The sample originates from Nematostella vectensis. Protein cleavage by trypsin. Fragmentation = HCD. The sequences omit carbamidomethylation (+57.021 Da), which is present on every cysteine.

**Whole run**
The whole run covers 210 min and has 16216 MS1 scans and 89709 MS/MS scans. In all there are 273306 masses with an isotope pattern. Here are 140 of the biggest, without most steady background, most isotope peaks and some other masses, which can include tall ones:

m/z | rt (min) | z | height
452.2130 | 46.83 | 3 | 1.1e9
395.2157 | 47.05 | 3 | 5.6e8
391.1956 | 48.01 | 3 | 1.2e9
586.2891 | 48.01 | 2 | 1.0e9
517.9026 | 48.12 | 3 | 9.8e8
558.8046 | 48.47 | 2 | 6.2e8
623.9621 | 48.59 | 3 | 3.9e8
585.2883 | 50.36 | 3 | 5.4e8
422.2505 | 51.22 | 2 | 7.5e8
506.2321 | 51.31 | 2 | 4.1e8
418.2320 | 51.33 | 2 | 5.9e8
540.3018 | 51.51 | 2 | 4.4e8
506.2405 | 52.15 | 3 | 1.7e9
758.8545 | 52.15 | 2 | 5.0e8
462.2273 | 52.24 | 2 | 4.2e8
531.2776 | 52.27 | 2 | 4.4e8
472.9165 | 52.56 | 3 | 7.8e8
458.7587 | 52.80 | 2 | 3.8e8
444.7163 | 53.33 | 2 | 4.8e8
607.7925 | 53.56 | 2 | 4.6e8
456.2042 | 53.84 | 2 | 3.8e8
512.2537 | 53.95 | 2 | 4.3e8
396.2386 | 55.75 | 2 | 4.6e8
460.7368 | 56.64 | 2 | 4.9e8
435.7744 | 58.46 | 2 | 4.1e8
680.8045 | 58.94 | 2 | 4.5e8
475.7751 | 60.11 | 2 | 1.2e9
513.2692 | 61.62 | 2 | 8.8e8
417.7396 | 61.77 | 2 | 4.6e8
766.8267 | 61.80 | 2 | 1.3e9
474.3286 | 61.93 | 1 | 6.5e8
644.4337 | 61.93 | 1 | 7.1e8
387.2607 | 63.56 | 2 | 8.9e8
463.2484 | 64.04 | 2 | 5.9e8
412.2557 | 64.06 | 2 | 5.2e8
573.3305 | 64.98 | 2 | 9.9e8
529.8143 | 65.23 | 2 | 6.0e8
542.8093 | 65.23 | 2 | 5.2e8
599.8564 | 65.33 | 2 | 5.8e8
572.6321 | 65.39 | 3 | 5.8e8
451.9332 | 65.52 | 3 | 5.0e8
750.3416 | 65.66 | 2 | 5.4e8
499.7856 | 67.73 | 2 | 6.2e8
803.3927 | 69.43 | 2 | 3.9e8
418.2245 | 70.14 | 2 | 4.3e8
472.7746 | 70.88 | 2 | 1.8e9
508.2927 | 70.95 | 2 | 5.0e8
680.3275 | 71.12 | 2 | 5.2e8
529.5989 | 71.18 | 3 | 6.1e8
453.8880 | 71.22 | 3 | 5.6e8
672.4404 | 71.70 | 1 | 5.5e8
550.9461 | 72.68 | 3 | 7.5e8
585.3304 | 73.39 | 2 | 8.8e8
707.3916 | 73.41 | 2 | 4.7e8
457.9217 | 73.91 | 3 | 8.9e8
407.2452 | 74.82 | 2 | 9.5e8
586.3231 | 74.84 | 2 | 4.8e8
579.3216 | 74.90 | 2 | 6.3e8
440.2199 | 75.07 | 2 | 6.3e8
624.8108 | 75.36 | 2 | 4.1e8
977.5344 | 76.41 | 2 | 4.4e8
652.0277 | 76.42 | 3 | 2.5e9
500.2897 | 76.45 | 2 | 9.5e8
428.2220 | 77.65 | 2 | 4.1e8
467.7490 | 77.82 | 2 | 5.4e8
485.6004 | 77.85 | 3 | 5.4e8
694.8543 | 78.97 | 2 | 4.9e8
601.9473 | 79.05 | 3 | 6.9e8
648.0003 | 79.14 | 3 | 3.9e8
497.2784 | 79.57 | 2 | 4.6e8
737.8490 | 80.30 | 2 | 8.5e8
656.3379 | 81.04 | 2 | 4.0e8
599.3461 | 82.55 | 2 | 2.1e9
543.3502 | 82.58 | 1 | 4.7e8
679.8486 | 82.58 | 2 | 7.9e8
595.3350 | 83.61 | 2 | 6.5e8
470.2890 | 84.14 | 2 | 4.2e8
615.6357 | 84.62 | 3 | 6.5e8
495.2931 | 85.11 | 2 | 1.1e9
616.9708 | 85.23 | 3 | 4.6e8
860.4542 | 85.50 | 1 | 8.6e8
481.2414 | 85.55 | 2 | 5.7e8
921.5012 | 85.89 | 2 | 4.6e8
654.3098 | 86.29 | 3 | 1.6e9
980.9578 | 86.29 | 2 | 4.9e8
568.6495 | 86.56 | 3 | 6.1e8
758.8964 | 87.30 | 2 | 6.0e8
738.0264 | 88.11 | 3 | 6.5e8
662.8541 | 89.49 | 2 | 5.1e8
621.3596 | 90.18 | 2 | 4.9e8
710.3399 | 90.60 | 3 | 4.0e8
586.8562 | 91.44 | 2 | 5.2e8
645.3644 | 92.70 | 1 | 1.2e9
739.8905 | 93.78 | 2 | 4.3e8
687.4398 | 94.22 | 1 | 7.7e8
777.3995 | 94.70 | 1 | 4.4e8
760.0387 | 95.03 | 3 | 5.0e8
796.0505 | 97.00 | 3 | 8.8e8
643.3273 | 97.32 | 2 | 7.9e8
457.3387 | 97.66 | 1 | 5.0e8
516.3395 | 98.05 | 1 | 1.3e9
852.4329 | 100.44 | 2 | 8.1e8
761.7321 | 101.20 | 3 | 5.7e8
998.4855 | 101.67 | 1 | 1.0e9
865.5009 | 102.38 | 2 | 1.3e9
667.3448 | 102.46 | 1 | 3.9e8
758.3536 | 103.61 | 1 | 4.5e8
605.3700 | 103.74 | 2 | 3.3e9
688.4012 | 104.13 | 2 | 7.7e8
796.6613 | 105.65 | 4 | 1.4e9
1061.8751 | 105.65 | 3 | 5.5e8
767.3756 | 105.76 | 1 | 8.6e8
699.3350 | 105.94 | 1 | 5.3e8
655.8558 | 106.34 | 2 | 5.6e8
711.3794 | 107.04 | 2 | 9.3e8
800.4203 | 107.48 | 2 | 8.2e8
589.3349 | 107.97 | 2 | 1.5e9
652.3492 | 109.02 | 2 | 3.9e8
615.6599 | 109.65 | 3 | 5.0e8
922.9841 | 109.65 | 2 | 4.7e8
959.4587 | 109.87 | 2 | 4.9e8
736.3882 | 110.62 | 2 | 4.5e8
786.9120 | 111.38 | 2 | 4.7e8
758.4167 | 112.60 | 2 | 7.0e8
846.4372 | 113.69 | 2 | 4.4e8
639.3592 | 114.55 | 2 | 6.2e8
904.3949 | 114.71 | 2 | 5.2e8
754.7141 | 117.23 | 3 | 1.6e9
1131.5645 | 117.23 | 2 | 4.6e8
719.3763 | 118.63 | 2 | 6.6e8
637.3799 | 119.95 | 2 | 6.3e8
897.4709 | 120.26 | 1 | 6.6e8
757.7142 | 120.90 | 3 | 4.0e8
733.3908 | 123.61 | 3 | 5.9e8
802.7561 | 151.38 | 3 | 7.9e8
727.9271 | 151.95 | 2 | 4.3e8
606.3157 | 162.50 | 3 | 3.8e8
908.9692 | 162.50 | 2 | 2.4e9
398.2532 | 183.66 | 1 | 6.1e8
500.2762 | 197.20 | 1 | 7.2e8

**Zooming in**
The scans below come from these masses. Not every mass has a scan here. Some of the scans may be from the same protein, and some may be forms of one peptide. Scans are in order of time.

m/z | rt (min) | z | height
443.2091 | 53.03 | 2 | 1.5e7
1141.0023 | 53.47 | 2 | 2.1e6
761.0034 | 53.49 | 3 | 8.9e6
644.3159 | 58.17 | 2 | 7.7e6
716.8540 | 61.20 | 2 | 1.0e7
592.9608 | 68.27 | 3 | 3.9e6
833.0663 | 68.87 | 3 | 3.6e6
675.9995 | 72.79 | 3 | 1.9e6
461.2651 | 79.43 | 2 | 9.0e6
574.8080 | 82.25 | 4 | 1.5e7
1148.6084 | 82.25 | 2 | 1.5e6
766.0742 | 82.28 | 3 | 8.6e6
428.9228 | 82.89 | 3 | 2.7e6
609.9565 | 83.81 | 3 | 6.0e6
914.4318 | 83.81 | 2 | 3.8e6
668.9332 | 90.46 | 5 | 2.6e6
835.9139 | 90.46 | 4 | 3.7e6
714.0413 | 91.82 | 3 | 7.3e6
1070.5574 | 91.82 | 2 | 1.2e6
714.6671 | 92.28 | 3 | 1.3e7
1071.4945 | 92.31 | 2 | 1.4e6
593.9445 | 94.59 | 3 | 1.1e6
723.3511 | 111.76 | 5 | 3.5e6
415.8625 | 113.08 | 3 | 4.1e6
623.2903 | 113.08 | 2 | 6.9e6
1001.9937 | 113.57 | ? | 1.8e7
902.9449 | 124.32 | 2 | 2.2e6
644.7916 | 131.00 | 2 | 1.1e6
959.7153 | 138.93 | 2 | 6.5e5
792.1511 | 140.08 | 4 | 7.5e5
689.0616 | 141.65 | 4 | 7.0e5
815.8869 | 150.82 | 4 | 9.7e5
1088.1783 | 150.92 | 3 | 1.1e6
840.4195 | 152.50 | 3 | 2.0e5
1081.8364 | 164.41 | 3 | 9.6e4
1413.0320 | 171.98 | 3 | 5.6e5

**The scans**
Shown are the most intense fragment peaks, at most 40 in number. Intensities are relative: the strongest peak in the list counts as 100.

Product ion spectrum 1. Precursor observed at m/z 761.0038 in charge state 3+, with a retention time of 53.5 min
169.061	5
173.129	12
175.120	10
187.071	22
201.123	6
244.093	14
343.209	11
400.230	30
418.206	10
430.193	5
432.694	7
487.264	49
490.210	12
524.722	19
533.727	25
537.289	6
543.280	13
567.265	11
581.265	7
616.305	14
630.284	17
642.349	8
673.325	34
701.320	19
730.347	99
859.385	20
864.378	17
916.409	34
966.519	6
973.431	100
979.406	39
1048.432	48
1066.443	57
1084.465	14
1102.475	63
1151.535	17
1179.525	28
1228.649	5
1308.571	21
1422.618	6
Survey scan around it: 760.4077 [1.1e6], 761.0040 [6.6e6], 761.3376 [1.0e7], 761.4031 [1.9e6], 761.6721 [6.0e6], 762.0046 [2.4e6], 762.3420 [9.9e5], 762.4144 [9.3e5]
First choice: SSSRPDAYDSIEGGEGGESGPAR [secure, 99%]
Peak identities: 175.120 (y1), 343.209 (y3), 400.230 (y4), 487.264 (y5), 616.305 (y6), 673.325 (y7), 730.347 (y8), 859.385 (y9), 430.193 (y9(2+)), 916.409 (y10), 973.431 (y11), 1102.475 (y12), 418.206 (b4), 630.284 (b6), 701.320 (b7), 864.378 (b8), 432.694 (b8(2+)), 979.406 (b9), 490.210 (b9(2+)), 1066.443 (b10), 533.727 (b10(2+)), 1179.525 (b11), 1308.571 (b12), 1422.618 (b14), 1084.465 (y12-H2O), 244.093 (b3-H2O), 1048.432 (b10-H2O), 524.722 (b10-H2O(2+)), 581.265 (b11-H2O(2+)), 1151.535 (a11), 173.129 (internal-SI-CO), 187.071 (internal-DA), 201.123 (internal-SI)

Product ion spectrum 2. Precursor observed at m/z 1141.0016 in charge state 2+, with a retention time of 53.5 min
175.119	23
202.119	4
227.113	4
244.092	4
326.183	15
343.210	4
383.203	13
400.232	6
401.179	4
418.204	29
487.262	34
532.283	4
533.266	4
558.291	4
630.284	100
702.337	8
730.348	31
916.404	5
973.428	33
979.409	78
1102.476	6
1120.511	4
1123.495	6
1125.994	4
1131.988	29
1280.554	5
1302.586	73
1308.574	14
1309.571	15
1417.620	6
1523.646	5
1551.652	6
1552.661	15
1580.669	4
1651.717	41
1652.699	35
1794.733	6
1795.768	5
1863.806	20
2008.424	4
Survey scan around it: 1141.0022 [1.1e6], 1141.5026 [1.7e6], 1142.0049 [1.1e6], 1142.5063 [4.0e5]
Same neutral mass as scan 1, in a different charge state and at about the same time. The peaks in common include scan 1's y1, y3, y4, y5, y8, y10, y11 and y12.
First choice: SSSRPDAYDSIEGGEGGESGPAR [secure, 99%]
Peak identities: 175.119 (y1), 343.210 (y3), 400.232 (y4), 487.262 (y5), 730.348 (y8), 916.404 (y10), 973.428 (y11), 1102.476 (y12), 1302.586 (y14), 1417.620 (y15), 1580.669 (y16), 1651.717 (y17), 1863.806 (y19), 418.204 (b4), 630.284 (b6), 979.409 (b9), 1308.574 (b12), 1551.652 (b15), 1794.733 (b18), 326.183 (y3-NH3), 383.203 (y4-NH3), 244.092 (b3-H2O), 401.179 (b4-NH3), 1131.988 (p-H2O(2+)), 1309.571 (b12+i)

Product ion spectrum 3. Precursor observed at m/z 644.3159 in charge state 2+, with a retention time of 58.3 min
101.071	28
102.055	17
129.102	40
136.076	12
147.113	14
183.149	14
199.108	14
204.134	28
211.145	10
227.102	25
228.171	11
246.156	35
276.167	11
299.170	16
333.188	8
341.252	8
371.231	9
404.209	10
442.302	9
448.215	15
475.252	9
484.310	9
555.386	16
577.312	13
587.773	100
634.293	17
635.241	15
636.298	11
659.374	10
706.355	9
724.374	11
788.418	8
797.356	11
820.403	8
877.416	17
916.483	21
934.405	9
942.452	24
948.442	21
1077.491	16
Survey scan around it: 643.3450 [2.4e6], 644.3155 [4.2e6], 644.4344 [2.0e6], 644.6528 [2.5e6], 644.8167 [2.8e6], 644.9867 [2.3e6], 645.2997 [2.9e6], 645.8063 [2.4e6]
First choice: IPECEALAAEGK [secure, 99%]
Peak identities: 147.113 (y1), 204.134 (y2), 404.209 (y4), 475.252 (y5), 659.374 (y7), 788.418 (y8), 948.442 (y9), 1077.491 (y10), 587.773 (y11(2+)), 211.145 (b2), 129.102 (y1-H2O), 183.149 (a2), 102.055 (imm(E))

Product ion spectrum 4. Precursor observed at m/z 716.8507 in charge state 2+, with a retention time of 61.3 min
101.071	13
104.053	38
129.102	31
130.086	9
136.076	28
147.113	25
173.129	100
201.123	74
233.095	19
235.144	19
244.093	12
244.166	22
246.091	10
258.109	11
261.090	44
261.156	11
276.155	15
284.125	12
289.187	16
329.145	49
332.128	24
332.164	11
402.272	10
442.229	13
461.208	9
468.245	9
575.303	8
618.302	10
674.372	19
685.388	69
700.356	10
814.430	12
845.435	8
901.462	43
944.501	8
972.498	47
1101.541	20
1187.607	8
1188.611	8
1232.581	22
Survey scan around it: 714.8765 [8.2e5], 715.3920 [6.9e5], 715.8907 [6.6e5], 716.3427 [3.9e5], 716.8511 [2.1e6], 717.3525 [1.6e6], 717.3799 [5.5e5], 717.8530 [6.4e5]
First choice: TVMEASEPADIAAK [secure, 99%]
Peak identities: 147.113 (y1), 289.187 (y3), 402.272 (y4), 685.388 (y7), 814.430 (y8), 901.462 (y9), 972.498 (y10), 1101.541 (y11), 1232.581 (y12), 201.123 (b2), 332.164 (b3), 461.208 (b4), 129.102 (y1-H2O), 130.086 (y1-NH3), 442.229 (y9-H2O(2+)), 173.129 (a2), 233.095 (internal-ME-CO), 261.090 (internal-ME), 284.125 (internal-PAD), 332.128 (internal-MEA), 468.245 (internal-PADIA), 104.053 (imm(M))

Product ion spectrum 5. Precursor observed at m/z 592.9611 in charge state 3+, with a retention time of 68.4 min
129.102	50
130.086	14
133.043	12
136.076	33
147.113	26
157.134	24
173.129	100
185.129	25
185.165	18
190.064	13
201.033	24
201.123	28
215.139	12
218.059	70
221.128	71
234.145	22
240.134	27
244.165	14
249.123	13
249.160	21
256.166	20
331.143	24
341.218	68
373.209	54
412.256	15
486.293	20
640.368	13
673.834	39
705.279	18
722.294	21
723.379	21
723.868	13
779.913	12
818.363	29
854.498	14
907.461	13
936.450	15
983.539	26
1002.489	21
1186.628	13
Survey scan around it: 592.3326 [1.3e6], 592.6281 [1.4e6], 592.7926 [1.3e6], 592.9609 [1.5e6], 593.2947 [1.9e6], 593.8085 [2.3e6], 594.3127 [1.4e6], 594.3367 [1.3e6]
First choice: GCLVCNEDTIKLPEK isolated at M+1 [secure, 99%]
Peak identities: 147.113 (y1), 373.209 (y3), 486.293 (y4), 1186.628 (y10), 673.834 (y11(2+)), 779.913 (y13(2+)), 218.059 (b2), 331.143 (b3), 129.102 (y1-H2O), 130.086 (y1-NH3), 190.064 (a2), 133.043 (imm(C(cam)))

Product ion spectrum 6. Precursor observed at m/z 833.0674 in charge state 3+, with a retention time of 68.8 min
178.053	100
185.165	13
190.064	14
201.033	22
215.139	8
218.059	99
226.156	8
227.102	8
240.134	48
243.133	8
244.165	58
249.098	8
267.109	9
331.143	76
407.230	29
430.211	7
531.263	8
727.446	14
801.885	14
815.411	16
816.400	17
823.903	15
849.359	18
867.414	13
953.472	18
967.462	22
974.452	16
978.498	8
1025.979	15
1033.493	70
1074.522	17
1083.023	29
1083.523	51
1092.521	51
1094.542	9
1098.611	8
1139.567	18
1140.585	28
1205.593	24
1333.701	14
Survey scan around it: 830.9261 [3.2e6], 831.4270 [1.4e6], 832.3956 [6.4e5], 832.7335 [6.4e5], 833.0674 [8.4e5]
First choice: GCLVCNEDTIKLPEKESDYPK isolated at M+2 [probable, 90%]
Peak identities: 244.165 (y2), 407.230 (y3), 1092.521 (y9), 1333.701 (y11), 953.472 (y16(2+)), 1033.493 (y17(2+)), 1083.023 (y18(2+)), 1139.567 (y19(2+)), 218.059 (b2), 331.143 (b3), 430.211 (b4), 226.156 (y2-H2O), 190.064 (a2), 215.139 (internal-TI), 227.102 (internal-PE), 1083.523 (y18(2+)+i)

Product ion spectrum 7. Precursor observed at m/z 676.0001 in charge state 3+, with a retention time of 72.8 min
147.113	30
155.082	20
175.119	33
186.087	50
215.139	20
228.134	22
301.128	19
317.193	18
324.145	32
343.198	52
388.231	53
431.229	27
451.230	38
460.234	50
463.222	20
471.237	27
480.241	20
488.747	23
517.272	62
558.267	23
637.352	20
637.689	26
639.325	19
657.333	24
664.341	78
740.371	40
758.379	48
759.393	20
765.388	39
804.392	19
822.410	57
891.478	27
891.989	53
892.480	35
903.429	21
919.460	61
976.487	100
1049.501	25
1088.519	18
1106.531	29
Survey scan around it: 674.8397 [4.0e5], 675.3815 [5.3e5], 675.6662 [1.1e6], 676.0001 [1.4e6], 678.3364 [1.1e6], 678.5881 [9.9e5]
First choice: GLYHSVTYQGPGTFEAAAR isolated at M+1 [secure, 99%]
Peak identities: 175.119 (y1), 317.193 (y3), 388.231 (y4), 517.272 (y5), 664.341 (y6), 765.388 (y7), 822.410 (y8), 919.460 (y9), 460.234 (y9(2+)), 976.487 (y10), 488.747 (y10(2+)), 471.237 (b4), 558.267 (b5), 657.333 (b6), 758.379 (b7), 1049.501 (b9), 1106.531 (b10), 804.392 (y8-H2O), 451.230 (y9-H2O(2+)), 480.241 (y10-NH3(2+)), 639.325 (b6-H2O), 740.371 (b7-H2O), 903.429 (b8-H2O), 1088.519 (b10-H2O), 155.082 (internal-GP), 186.087 (internal-QG), 301.128 (internal-YH)

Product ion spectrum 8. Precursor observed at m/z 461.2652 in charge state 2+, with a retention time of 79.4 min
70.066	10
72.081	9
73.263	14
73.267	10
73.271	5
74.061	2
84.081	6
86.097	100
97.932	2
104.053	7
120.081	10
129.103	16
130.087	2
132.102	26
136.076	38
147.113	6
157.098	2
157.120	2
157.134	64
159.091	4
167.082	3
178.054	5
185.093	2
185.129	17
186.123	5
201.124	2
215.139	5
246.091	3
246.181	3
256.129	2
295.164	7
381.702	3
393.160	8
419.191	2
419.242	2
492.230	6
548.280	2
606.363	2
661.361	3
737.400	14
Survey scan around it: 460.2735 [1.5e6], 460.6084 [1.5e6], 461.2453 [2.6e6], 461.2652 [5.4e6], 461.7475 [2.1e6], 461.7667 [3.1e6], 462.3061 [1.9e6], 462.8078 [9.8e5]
First choice: AIMNFVVK [uncertain, 50%]
Peak identities: 147.113 (y1), 246.181 (y2), 606.363 (y5), 737.400 (y6), 185.129 (b2), 129.103 (y1-H2O), 130.087 (y1-NH3), 157.134 (a2), 246.091 (internal-MN), 393.160 (internal-MNF), 492.230 (internal-MNFV), 72.081 (imm(V)), 84.081 (imm(K-NH3)), 86.097 (imm(L/I)), 104.053 (imm(M)), 120.081 (imm(F))

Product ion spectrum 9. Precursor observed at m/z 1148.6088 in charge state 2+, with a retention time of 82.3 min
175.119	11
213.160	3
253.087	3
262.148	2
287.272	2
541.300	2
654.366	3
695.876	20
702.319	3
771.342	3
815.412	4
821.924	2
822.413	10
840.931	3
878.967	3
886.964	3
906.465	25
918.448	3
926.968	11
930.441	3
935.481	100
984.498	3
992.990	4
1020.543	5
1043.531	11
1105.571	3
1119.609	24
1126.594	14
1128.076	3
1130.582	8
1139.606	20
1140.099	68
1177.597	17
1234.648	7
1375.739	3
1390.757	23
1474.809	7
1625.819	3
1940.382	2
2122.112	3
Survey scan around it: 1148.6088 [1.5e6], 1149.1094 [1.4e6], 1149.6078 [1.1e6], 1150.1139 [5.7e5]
First choice: VLVDNLHDRDVVVGTTGMLSR [secure, 99%]
Peak identities: 175.119 (y1), 262.148 (y2), 822.413 (y8), 1020.543 (y10), 1119.609 (y11), 1234.648 (y12), 1390.757 (y13), 695.876 (y13(2+)), 821.924 (y15(2+)), 935.481 (y17(2+)), 992.990 (y18(2+)), 213.160 (b2), 541.300 (b5), 906.465 (b8), 1177.597 (b10), 1375.739 (b12), 1474.809 (b13), 2122.112 (b20), 1625.819 (y15-NH3), 926.968 (y17-NH3(2+)), 984.498 (y18-NH3(2+)), 886.964 (b17-H2O(2+)), 1139.606 (p-H2O(2+)), 1140.099 (p-NH3(2+))

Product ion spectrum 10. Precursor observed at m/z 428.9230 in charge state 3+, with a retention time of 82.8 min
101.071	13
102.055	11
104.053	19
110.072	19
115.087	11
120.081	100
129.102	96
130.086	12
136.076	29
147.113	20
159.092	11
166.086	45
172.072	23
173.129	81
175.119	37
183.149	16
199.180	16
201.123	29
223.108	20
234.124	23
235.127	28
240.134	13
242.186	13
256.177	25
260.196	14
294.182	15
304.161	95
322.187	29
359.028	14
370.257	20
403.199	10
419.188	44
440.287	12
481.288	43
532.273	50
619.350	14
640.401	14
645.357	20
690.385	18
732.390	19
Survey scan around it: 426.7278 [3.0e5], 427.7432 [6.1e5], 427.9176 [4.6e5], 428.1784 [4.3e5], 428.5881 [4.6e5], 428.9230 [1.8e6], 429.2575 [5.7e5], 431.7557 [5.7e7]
First choice: TKLPLSLLDER [secure, 99%]
Peak identities: 175.119 (y1), 304.161 (y2), 419.188 (y3), 532.273 (y4), 645.357 (y5), 732.390 (y6), 440.287 (b4), 640.401 (b6), 102.055 (imm(E))

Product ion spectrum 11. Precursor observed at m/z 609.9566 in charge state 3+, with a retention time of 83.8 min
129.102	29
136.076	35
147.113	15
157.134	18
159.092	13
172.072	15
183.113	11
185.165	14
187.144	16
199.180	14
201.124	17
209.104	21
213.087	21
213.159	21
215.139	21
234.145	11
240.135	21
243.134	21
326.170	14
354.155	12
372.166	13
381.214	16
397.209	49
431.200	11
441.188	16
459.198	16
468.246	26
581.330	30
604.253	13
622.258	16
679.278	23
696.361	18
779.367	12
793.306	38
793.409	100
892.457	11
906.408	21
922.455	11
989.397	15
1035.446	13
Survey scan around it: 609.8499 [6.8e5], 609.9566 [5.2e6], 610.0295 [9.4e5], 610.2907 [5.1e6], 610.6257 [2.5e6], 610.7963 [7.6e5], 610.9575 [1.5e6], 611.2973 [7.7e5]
First choice: HAYSYGNLEPDLSFSK [secure, 99%]
Peak identities: 147.113 (y1), 234.145 (y2), 381.214 (y3), 468.246 (y4), 581.330 (y5), 696.361 (y6), 793.409 (y7), 397.209 (y7(2+)), 922.455 (y8), 209.104 (b2), 372.166 (b3), 459.198 (b4), 622.258 (b5), 679.278 (b6), 906.408 (b8), 1035.446 (b9), 129.102 (y1-H2O), 354.155 (b3-H2O), 441.188 (b4-H2O), 604.253 (b5-H2O), 172.072 (internal-GN), 183.113 (internal-LS-H2O), 201.124 (internal-LS), 213.087 (internal-PD), 215.139 (internal-LE-CO), 243.134 (internal-LE), 326.170 (internal-PDL), 136.076 (imm(Y))

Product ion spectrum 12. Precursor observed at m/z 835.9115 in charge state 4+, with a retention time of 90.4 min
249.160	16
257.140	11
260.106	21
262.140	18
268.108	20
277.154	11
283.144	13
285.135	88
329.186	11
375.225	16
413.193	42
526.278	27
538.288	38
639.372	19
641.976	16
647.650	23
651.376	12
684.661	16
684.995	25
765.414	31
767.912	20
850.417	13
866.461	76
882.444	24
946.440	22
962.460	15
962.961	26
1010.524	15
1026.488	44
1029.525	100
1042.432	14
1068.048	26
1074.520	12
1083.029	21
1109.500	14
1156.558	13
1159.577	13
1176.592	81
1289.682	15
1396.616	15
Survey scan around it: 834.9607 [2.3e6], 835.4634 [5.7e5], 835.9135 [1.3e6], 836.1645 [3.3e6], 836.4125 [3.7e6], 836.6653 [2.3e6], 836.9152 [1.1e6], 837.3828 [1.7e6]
First choice: FHQIINEKPVKDEDDDQLFYTNIYLDK [secure, 99%]
Peak identities: 262.140 (y2), 375.225 (y3), 538.288 (y4), 651.376 (y5), 765.414 (y6), 866.461 (y7), 1029.525 (y8), 1176.592 (y9), 1289.682 (y10), 946.440 (y15(2+)), 285.135 (b2), 413.193 (b3), 526.278 (b4), 882.444 (b7), 962.460 (b16(2+)), 641.976 (b16(3+)), 1026.488 (b17(2+)), 684.661 (b17(3+)), 1083.029 (b18(2+)), 1156.558 (b19(2+)), 1159.577 (y9-NH3), 1074.520 (b18-NH3(2+)), 257.140 (a2), 249.160 (internal-IY-CO), 277.154 (internal-IY), 684.995 (b17(3+)+i), 962.961 (b16(2+)+i)

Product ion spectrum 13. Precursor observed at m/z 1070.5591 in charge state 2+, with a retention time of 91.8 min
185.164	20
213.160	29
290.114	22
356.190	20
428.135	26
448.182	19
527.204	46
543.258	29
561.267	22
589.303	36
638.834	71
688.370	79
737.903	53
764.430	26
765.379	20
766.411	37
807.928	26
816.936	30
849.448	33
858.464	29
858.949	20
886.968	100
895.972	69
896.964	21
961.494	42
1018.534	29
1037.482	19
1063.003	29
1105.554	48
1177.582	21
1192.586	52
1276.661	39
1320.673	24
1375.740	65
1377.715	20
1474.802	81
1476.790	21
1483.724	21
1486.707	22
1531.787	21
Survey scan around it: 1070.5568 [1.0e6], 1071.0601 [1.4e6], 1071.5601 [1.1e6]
Relative to scan 9, the neutral mass is about 156.10 Da lighter. Recurring here: that scan's b2, b10, b12 and b13.
First choice: VLVDNLHDRDVVVGTTGMLS [secure, 99%]
Peak identities: 765.379 (y8), 213.160 (b2), 1177.582 (b10), 589.303 (b10(2+)), 1276.661 (b11), 638.834 (b11(2+)), 1375.740 (b12), 688.370 (b12(2+)), 1474.802 (b13), 737.903 (b13(2+)), 766.411 (b14(2+)), 816.936 (b15(2+)), 895.972 (b17(2+)), 961.494 (b18(2+)), 807.928 (b15-H2O(2+)), 858.464 (b16-H2O(2+)), 858.949 (b16-NH3(2+)), 886.968 (b17-H2O(2+)), 185.164 (a2), 290.114 (internal-TGM)

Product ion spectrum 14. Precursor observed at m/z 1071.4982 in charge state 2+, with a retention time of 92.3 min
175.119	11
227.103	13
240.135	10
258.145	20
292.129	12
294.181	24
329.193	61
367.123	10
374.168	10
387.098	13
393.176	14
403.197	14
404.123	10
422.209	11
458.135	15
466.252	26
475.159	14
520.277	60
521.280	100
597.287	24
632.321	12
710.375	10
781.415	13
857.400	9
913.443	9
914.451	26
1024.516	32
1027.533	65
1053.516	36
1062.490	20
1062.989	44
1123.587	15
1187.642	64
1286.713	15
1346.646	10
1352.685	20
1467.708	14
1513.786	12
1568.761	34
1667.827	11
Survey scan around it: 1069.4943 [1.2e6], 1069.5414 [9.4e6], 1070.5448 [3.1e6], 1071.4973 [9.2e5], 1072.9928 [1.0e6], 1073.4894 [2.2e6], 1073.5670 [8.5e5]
First choice: QDCAVTDTQVGWALMHPGR [secure, 99%]
Peak identities: 175.119 (y1), 329.193 (y3), 466.252 (y4), 597.287 (y5), 710.375 (y6), 781.415 (y7), 1024.516 (y9), 1123.587 (y10), 1352.685 (y12), 1467.708 (y13), 1568.761 (y14), 1667.827 (y15), 404.123 (b3), 475.159 (b4), 387.098 (b3-NH3), 458.135 (b4-NH3), 1062.490 (p-H2O(2+)), 1062.989 (p-NH3(2+))

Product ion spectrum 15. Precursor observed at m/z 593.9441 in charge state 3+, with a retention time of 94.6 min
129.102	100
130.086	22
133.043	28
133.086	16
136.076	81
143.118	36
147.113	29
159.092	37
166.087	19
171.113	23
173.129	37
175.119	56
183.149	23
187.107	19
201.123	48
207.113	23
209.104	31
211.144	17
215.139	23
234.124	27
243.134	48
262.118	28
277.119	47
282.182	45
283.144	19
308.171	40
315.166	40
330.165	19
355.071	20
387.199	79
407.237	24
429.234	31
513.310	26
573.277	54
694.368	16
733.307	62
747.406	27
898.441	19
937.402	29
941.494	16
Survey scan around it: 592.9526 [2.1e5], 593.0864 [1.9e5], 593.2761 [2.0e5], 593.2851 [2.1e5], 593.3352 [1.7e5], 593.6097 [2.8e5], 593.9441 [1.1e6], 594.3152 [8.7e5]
First choice: AHVVFSAEGFCWPDR isolated at M+2 [secure, 99%]
Peak identities: 175.119 (y1), 387.199 (y3), 573.277 (y4), 733.307 (y5), 937.402 (y7), 209.104 (b2), 308.171 (b3), 407.237 (b4), 898.441 (b9), 694.368 (b7-H2O), 133.043 (imm(C(cam))), 159.092 (imm(W))

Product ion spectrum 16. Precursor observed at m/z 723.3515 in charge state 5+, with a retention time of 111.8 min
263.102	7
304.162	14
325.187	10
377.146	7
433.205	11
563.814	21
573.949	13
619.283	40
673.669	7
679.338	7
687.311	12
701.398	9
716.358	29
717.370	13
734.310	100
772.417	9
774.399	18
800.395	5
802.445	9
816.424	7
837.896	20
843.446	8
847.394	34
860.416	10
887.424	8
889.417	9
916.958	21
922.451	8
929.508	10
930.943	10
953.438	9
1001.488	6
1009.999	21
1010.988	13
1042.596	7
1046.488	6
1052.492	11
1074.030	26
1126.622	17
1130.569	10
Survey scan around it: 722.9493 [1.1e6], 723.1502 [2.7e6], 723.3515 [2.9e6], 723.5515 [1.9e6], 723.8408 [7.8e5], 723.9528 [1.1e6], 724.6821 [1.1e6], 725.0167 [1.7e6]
First choice: LKETDTVTTNHLHNDLWQIFDNQIDWEER isolated at M+2 [probable, 85%]
Peak identities: 304.162 (y2), 433.205 (y3), 619.283 (y4), 734.310 (y5), 847.394 (y6), 860.416 (b15(2+)), 573.949 (b15(3+)), 916.958 (b16(2+)), 1009.999 (b17(2+)), 673.669 (b17(3+)), 1074.030 (b18(2+)), 716.358 (b18(3+)), 1130.569 (b19(2+)), 1001.488 (b17-NH3(2+)), 263.102 (internal-FD), 377.146 (internal-FDN)

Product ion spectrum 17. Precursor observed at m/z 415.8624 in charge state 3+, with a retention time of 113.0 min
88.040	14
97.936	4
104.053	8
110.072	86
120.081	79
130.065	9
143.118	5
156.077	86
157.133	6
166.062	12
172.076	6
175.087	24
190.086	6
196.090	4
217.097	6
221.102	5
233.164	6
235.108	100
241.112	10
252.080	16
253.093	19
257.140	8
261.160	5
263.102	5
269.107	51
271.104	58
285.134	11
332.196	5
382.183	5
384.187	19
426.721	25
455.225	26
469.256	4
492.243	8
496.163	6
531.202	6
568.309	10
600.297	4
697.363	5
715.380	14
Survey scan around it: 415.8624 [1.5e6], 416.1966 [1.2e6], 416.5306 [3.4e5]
First choice: DFMHFLAIDH [secure, 99%]
Peak identities: 156.077 (y1), 271.104 (y2), 384.187 (y3), 455.225 (y4), 568.309 (y5), 715.380 (y6), 426.721 (y7(2+)), 492.243 (y8(2+)), 263.102 (b2), 531.202 (b4), 253.093 (y2-H2O), 697.363 (y6-H2O), 88.040 (a1), 235.108 (a2), 233.164 (internal-FL-CO), 241.112 (internal-MH-CO), 257.140 (internal-HF-CO), 261.160 (internal-FL), 269.107 (internal-MH), 285.134 (internal-HF), 332.196 (internal-FLA), 469.256 (internal-HFLA), 104.053 (imm(M)), 110.072 (imm(H)), 120.081 (imm(F))

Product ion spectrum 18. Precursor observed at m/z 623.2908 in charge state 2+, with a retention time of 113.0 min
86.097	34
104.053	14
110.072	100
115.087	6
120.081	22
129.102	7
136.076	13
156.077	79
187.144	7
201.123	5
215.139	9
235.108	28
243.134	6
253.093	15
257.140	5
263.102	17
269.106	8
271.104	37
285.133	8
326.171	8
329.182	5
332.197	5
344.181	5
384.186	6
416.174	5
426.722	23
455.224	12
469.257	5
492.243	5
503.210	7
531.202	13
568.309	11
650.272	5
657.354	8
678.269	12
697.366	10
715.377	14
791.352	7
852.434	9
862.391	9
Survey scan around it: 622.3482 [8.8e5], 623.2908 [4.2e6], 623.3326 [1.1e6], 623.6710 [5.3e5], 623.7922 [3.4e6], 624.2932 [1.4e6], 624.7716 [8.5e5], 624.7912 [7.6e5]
Same neutral mass as scan 17, in a different charge state and at about the same time. Recurring here: that scan's y1, y2, y3, y4, y5, y6, y7(2+) and y8(2+).
First choice: DFMHFLAIDH [secure, 99%]
Peak identities: 156.077 (y1), 271.104 (y2), 384.186 (y3), 455.224 (y4), 568.309 (y5), 715.377 (y6), 852.434 (y7), 426.722 (y7(2+)), 492.243 (y8(2+)), 263.102 (b2), 531.202 (b4), 678.269 (b5), 791.352 (b6), 862.391 (b7), 253.093 (y2-H2O), 697.366 (y6-H2O), 235.108 (a2), 503.210 (a4), 650.272 (a5), 257.140 (internal-HF-CO), 269.106 (internal-MH), 285.133 (internal-HF), 332.197 (internal-FLA), 416.174 (internal-FMH), 469.257 (internal-HFLA), 86.097 (imm(L/I)), 104.053 (imm(M)), 110.072 (imm(H)), 120.081 (imm(F))

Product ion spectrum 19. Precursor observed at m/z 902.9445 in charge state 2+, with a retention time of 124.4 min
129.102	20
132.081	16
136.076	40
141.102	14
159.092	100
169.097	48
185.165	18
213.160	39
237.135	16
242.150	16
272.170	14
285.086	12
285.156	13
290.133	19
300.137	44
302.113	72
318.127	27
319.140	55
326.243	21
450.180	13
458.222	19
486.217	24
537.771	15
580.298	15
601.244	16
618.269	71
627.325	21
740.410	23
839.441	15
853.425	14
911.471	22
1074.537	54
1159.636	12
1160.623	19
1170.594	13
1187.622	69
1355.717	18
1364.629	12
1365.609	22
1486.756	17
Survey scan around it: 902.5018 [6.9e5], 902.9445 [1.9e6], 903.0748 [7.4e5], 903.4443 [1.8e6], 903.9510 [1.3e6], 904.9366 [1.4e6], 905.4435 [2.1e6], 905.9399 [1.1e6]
First choice: VHLNYIGNYLPAMWN [secure, 99%]
Peak identities: 319.140 (y2), 450.180 (y3), 618.269 (y5), 237.135 (b2), 627.325 (b5), 740.410 (b6), 911.471 (b8), 1074.537 (b9), 537.771 (b9(2+)), 1187.622 (b10), 1355.717 (b12), 1486.756 (b13), 302.113 (y2-NH3), 601.244 (y5-NH3), 1170.594 (b10-NH3), 141.102 (internal-PA-CO), 169.097 (internal-PA), 285.156 (internal-IGN), 290.133 (internal-MW-CO), 300.137 (internal-PAM), 318.127 (internal-MW), 486.217 (internal-PAMW), 136.076 (imm(Y)), 159.092 (imm(W))

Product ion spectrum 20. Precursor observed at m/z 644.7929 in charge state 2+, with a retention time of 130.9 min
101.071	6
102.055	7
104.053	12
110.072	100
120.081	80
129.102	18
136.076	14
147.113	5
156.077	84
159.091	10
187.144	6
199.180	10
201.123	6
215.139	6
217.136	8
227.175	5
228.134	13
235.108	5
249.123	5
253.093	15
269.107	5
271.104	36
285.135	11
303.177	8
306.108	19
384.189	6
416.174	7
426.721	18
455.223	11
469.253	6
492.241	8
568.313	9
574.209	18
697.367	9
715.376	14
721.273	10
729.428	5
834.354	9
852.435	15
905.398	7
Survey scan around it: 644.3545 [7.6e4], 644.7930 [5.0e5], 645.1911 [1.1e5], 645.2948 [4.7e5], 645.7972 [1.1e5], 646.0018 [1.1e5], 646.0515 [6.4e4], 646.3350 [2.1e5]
Compared with scan 18, this peptide measures about 43.00 Da heavier. The peaks in common include scan 18's y2, y3, y4, y5, y6, y7, y7(2+) and y8(2+). Shifted by that mass: that scan's b2 to 306.108, b4 to 574.209, b5 to 721.273, b6 to 834.354, b7 to 905.398.
First choice: [Carbamyl]-DFMHFLAIDH [probable, 85%]
Peak identities: 156.077 (y1), 271.104 (y2), 384.189 (y3), 455.223 (y4), 568.313 (y5), 715.376 (y6), 852.435 (y7), 426.721 (y7(2+)), 492.241 (y8(2+)), 306.108 (b2), 574.209 (b4), 721.273 (b5), 834.354 (b6), 905.398 (b7), 253.093 (y2-H2O), 697.367 (y6-H2O), 269.107 (internal-MH), 285.135 (internal-HF), 416.174 (internal-FMH), 469.253 (internal-HFLA), 104.053 (imm(M)), 110.072 (imm(H)), 120.081 (imm(F))

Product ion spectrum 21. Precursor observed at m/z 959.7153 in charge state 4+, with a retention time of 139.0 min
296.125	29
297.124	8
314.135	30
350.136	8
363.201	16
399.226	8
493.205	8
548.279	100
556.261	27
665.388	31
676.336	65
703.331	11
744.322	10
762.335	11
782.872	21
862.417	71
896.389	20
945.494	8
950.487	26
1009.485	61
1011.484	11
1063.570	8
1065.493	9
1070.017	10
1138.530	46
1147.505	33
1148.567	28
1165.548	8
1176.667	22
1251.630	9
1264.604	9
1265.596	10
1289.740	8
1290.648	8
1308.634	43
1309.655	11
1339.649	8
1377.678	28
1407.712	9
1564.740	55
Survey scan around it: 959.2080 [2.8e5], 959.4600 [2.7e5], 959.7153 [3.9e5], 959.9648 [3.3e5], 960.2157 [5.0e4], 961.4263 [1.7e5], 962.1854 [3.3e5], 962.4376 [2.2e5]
First choice: YADESITIPKPDYWGGYTVIPESIEFWQGQTSR isolated at M+2 [probable, 90%]
Peak identities: 363.201 (y3), 548.279 (y5), 676.336 (y6), 862.417 (y7), 1009.485 (y8), 1138.530 (y9), 1564.740 (y13), 782.872 (y13(2+)), 350.136 (b3), 762.335 (b7-H2O), 1070.017 (b19-H2O(2+)), 1339.649 (b24-H2O(2+)), 296.125 (internal-PES-H2O), 314.135 (internal-PES), 556.261 (internal-PESIE), 703.331 (internal-PESIEF)

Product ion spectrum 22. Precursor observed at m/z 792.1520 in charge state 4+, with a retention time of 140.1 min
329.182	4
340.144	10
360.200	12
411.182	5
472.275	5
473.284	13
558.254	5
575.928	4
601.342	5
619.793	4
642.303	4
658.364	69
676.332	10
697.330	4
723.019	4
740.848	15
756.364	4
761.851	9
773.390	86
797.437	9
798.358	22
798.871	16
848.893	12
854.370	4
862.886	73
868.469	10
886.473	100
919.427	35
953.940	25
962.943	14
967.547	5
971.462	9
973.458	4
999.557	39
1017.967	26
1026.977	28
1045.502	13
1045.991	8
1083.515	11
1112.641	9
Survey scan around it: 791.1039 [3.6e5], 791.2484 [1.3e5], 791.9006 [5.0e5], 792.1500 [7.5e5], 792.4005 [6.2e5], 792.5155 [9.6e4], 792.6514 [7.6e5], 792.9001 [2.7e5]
First choice: none found

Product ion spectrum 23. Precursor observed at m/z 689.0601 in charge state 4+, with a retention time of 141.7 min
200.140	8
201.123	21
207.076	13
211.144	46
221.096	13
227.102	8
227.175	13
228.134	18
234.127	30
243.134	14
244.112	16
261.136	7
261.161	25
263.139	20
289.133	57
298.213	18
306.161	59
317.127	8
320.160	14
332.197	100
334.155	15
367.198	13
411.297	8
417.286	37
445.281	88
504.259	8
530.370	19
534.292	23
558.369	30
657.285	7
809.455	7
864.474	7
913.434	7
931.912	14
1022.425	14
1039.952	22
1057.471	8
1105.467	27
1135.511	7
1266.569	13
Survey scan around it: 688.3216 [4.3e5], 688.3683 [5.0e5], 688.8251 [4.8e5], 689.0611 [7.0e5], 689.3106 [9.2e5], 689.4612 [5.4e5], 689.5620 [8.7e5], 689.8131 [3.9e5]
First choice: WFPLMSETWATHMIEEMEHYGK [probable, 90%]
Peak identities: 367.198 (y3), 504.259 (y4), 1022.425 (y8), 1135.511 (y9), 931.912 (y15(2+)), 1039.952 (y17(2+)), 1105.467 (y18(2+)), 334.155 (b2), 306.161 (a2)

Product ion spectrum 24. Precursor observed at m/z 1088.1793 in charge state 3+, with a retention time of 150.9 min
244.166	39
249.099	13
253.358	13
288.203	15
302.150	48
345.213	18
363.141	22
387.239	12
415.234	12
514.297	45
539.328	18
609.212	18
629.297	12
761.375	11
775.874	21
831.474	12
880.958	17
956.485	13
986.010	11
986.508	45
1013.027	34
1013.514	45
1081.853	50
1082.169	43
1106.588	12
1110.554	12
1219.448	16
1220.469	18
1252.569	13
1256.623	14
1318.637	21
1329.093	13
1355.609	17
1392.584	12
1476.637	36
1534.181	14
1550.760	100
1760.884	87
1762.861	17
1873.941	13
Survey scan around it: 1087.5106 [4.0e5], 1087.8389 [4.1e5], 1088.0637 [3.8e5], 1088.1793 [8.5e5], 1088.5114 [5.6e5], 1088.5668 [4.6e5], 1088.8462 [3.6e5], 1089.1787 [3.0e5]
First choice: QHNMDFFCGVPDSLLKDFCAYVATVTPK isolated at M+2 [outside chance, 35%]; QHN[Deamidated]MDFFCGVPDSLLKDFCAYVATVTPK isolated at M+1 [outside chance, 20%]
Deamidation and a 13C precursor both add about 1 Da.
Peak identities (top candidate): 244.166 (y2), 345.213 (y3), 1256.623 (y11), 1013.027 (y18(2+)), 249.099 (b2-NH3), 363.141 (b3-NH3), 609.212 (b5-NH3), 1219.448 (b10-NH3), 1081.853 (p-NH3(3+))

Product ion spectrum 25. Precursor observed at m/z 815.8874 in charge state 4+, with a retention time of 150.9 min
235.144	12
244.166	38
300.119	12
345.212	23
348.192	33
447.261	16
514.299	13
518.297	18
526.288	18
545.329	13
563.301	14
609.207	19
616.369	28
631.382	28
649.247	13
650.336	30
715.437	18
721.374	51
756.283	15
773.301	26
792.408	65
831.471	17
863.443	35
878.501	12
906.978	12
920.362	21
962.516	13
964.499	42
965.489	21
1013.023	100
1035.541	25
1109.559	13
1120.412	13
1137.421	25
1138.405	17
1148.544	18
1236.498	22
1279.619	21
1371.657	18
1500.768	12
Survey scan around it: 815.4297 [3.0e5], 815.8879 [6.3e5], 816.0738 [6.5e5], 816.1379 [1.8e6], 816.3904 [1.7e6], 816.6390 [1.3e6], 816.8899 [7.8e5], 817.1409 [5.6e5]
First choice: QHNMDFFCGVPDSLLKDFCAYVATVTPK [secure, 99%]
Peak identities: 244.166 (y2), 345.212 (y3), 545.329 (y5), 616.369 (y6), 715.437 (y7), 878.501 (y8), 1109.559 (y10), 1371.657 (y12), 906.978 (y16(2+)), 964.499 (y17(2+)), 1013.023 (y18(2+)), 773.301 (b6), 920.362 (b7), 1137.421 (b9), 1236.498 (b10), 609.207 (b5-NH3), 756.283 (b6-NH3), 1120.412 (b9-NH3), 300.119 (internal-PDS), 526.288 (internal-PDSLL)

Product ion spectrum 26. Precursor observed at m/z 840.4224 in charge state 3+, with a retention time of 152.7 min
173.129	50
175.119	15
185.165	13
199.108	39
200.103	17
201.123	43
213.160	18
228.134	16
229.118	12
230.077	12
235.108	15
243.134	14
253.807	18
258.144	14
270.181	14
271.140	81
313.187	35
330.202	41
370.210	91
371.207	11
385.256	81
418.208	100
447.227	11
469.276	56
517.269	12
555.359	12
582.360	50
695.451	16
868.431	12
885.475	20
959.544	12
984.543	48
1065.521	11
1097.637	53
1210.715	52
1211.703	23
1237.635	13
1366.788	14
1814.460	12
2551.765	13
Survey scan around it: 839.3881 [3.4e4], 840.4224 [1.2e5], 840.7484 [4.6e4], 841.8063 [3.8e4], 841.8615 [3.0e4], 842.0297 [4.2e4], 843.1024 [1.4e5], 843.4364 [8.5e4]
First choice: unassigned

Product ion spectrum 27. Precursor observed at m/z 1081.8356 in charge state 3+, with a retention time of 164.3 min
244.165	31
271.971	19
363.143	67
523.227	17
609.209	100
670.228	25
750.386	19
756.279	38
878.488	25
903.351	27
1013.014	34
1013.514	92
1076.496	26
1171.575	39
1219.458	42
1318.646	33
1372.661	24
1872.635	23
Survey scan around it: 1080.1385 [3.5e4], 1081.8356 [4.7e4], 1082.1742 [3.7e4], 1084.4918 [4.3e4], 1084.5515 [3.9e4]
Relative to scan 25, this peptide measures about 17.04 Da lighter. The peaks in common include that scan's y2, y8 and y18(2+). Shifted by that mass: that scan's b6 to 756.279, b10 to 1219.458.
First choice: [Gln->pyro-Glu]-QHNMDFFCGVPDSLLKDFCAYVATVTPK [probable, 90%]
Peak identities: 244.165 (y2), 878.488 (y8), 750.386 (y13(2+)), 1013.014 (y18(2+)), 363.143 (b3), 609.209 (b5), 756.279 (b6), 903.351 (b7), 1219.458 (b10)

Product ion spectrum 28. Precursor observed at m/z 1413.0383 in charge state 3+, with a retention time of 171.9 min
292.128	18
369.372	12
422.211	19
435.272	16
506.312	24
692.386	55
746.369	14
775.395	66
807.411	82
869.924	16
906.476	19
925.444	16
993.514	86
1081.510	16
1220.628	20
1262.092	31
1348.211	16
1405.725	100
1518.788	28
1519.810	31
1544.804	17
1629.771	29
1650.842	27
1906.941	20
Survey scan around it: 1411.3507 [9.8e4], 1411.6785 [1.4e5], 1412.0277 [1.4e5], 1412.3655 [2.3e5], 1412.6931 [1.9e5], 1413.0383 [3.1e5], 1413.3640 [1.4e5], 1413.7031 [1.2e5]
First choice: GYALVEYETFKEAQSALEALNGAEMLGQNISVDWAFIR isolated at M+3 [favoured, 75%]; GYALVEYETFKEAQSALEALN[Deamidated]GAEMLGQNISVDWAFIR isolated at M+2 [outside chance, 15%]
Deamidation and a 13C precursor both add about 1 Da.
Peak identities (top candidate): 435.272 (y3), 506.312 (y4), 692.386 (y5), 807.411 (y6), 906.476 (y7), 993.514 (y8), 1220.628 (y10), 1405.725 (y12), 1518.788 (y13), 1906.941 (y17), 292.128 (b3), 925.444 (b8), 1629.771 (b14)

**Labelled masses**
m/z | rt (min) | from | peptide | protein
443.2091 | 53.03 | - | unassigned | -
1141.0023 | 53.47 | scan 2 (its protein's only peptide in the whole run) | SSSRPDAYDSIEGGEGGESGPAR | RNA-binding protein 8A (A7RS89) (rests on one peptide)
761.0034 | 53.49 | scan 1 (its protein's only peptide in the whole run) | SSSRPDAYDSIEGGEGGESGPAR | RNA-binding protein 8A (A7RS89) (rests on one peptide)
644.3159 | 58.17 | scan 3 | IPECEALAAEGK | PCI domain-containing protein (A7SCN9)
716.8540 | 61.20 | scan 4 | TVMEASEPADIAAK | 2-hydroxyacyl-CoA lyase 2 (A7S9N4)
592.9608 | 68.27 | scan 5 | GCLVCNEDTIKLPEK isolated at M+1 | Fe2OG dioxygenase domain-containing protein (A7S477)
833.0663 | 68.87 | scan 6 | GCLVCNEDTIKLPEKESDYPK isolated at M+2 | Fe2OG dioxygenase domain-containing protein (A7S477)
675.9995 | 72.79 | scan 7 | GLYHSVTYQGPGTFEAAAR isolated at M+1 | Fe2OG dioxygenase domain-containing protein (A7S477)
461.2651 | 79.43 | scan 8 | AIMNFVVK (uncertain) | Fe2OG dioxygenase domain-containing protein (A7S477), if the peptide is right
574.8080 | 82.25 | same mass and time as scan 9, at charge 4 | VLVDNLHDRDVVVGTTGMLSR | 2-hydroxyacyl-CoA lyase 2 (A7S9N4)
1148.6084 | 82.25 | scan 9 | VLVDNLHDRDVVVGTTGMLSR | 2-hydroxyacyl-CoA lyase 2 (A7S9N4)
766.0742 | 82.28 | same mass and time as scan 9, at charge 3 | VLVDNLHDRDVVVGTTGMLSR | 2-hydroxyacyl-CoA lyase 2 (A7S9N4)
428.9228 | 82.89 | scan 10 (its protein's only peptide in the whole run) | TKLPLSLLDER | Nucleolar GTP-binding protein 2 (A7S4K1) (rests on one peptide)
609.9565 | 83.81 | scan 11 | HAYSYGNLEPDLSFSK | Fe2OG dioxygenase domain-containing protein (A7S477)
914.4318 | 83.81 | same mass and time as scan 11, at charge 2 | HAYSYGNLEPDLSFSK | Fe2OG dioxygenase domain-containing protein (A7S477)
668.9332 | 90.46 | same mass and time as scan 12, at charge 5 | FHQIINEKPVKDEDDDQLFYTNIYLDK | Fe2OG dioxygenase domain-containing protein (A7S477)
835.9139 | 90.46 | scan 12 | FHQIINEKPVKDEDDDQLFYTNIYLDK | Fe2OG dioxygenase domain-containing protein (A7S477)
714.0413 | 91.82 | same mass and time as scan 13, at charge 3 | VLVDNLHDRDVVVGTTGMLS | 2-hydroxyacyl-CoA lyase 2 (A7S9N4)
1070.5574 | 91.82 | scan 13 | VLVDNLHDRDVVVGTTGMLS | 2-hydroxyacyl-CoA lyase 2 (A7S9N4)
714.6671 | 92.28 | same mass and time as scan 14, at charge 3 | QDCAVTDTQVGWALMHPGR | Fe2OG dioxygenase domain-containing protein (A7S477)
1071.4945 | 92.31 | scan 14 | QDCAVTDTQVGWALMHPGR | Fe2OG dioxygenase domain-containing protein (A7S477)
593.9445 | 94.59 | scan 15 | AHVVFSAEGFCWPDR isolated at M+2 | Fe2OG dioxygenase domain-containing protein (A7S477)
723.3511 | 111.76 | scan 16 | LKETDTVTTNHLHNDLWQIFDNQIDWEER isolated at M+2 | Fe2OG dioxygenase domain-containing protein (A7S477)
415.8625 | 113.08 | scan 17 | DFMHFLAIDH | 2-hydroxyacyl-CoA lyase 2 (A7S9N4)
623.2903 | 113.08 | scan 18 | DFMHFLAIDH | 2-hydroxyacyl-CoA lyase 2 (A7S9N4)
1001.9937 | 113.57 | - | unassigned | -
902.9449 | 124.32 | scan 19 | VHLNYIGNYLPAMWN | Fe2OG dioxygenase domain-containing protein (A7S477)
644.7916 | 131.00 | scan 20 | [Carbamyl]-DFMHFLAIDH | 2-hydroxyacyl-CoA lyase 2 (A7S9N4)
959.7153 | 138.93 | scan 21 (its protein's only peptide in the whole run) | YADESITIPKPDYWGGYTVIPESIEFWQGQTSR isolated at M+2 | pyridoxal 5'-phosphate synthase (A7RG83) (rests on one peptide)
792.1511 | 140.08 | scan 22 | unassigned | -
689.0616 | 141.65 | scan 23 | WFPLMSETWATHMIEEMEHYGK | Fe2OG dioxygenase domain-containing protein (A7S477)
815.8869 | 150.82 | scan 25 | QHNMDFFCGVPDSLLKDFCAYVATVTPK | 2-hydroxyacyl-CoA lyase 2 (A7S9N4)
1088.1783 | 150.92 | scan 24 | QHNMDFFCGVPDSLLKDFCAYVATVTPK isolated at M+2 (only a guess) | 2-hydroxyacyl-CoA lyase 2 (A7S9N4), if the peptide is right
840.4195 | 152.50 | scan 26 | unassigned | -
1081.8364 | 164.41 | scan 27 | [Gln->pyro-Glu]-QHNMDFFCGVPDSLLKDFCAYVATVTPK | 2-hydroxyacyl-CoA lyase 2 (A7S9N4)
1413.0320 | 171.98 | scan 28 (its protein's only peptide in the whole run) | GYALVEYETFKEAQSALEALNGAEMLGQNISVDWAFIR isolated at M+3 (uncertain) | RNA-binding protein 8A (A7RS89) (rests on one peptide)

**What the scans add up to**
- Scans 1, 2 and 28: 2 peptides of RNA-binding protein 8A (NEMVEDRAFT_v1g91495, A7RS89). These scans cover residues 11-33 and 80-117 of its 124 residues.
- Scans 4, 9, 13, 17, 18, 20, 25 and 27: 5 peptides of 2-hydroxyacyl-CoA lyase 2 (NEMVEDRAFT_v1g168076, A7S9N4). These scans cover residues 85-112, 263-283, 390-403 and 441-450 of its 450 residues. Scan 24 may belong here too.
- Scans 5, 6, 7, 11, 12, 14, 15, 16, 19 and 23: 10 peptides of Fe2OG dioxygenase domain-containing protein (NEMVEDRAFT_v1g234891, A7S477). These scans cover residues 131-145, 173-199, 257-271, 275-295, 351-369, 469-484, 504-532, 557-578 and 687-705 of its 729 residues. Scan 8 may belong here too.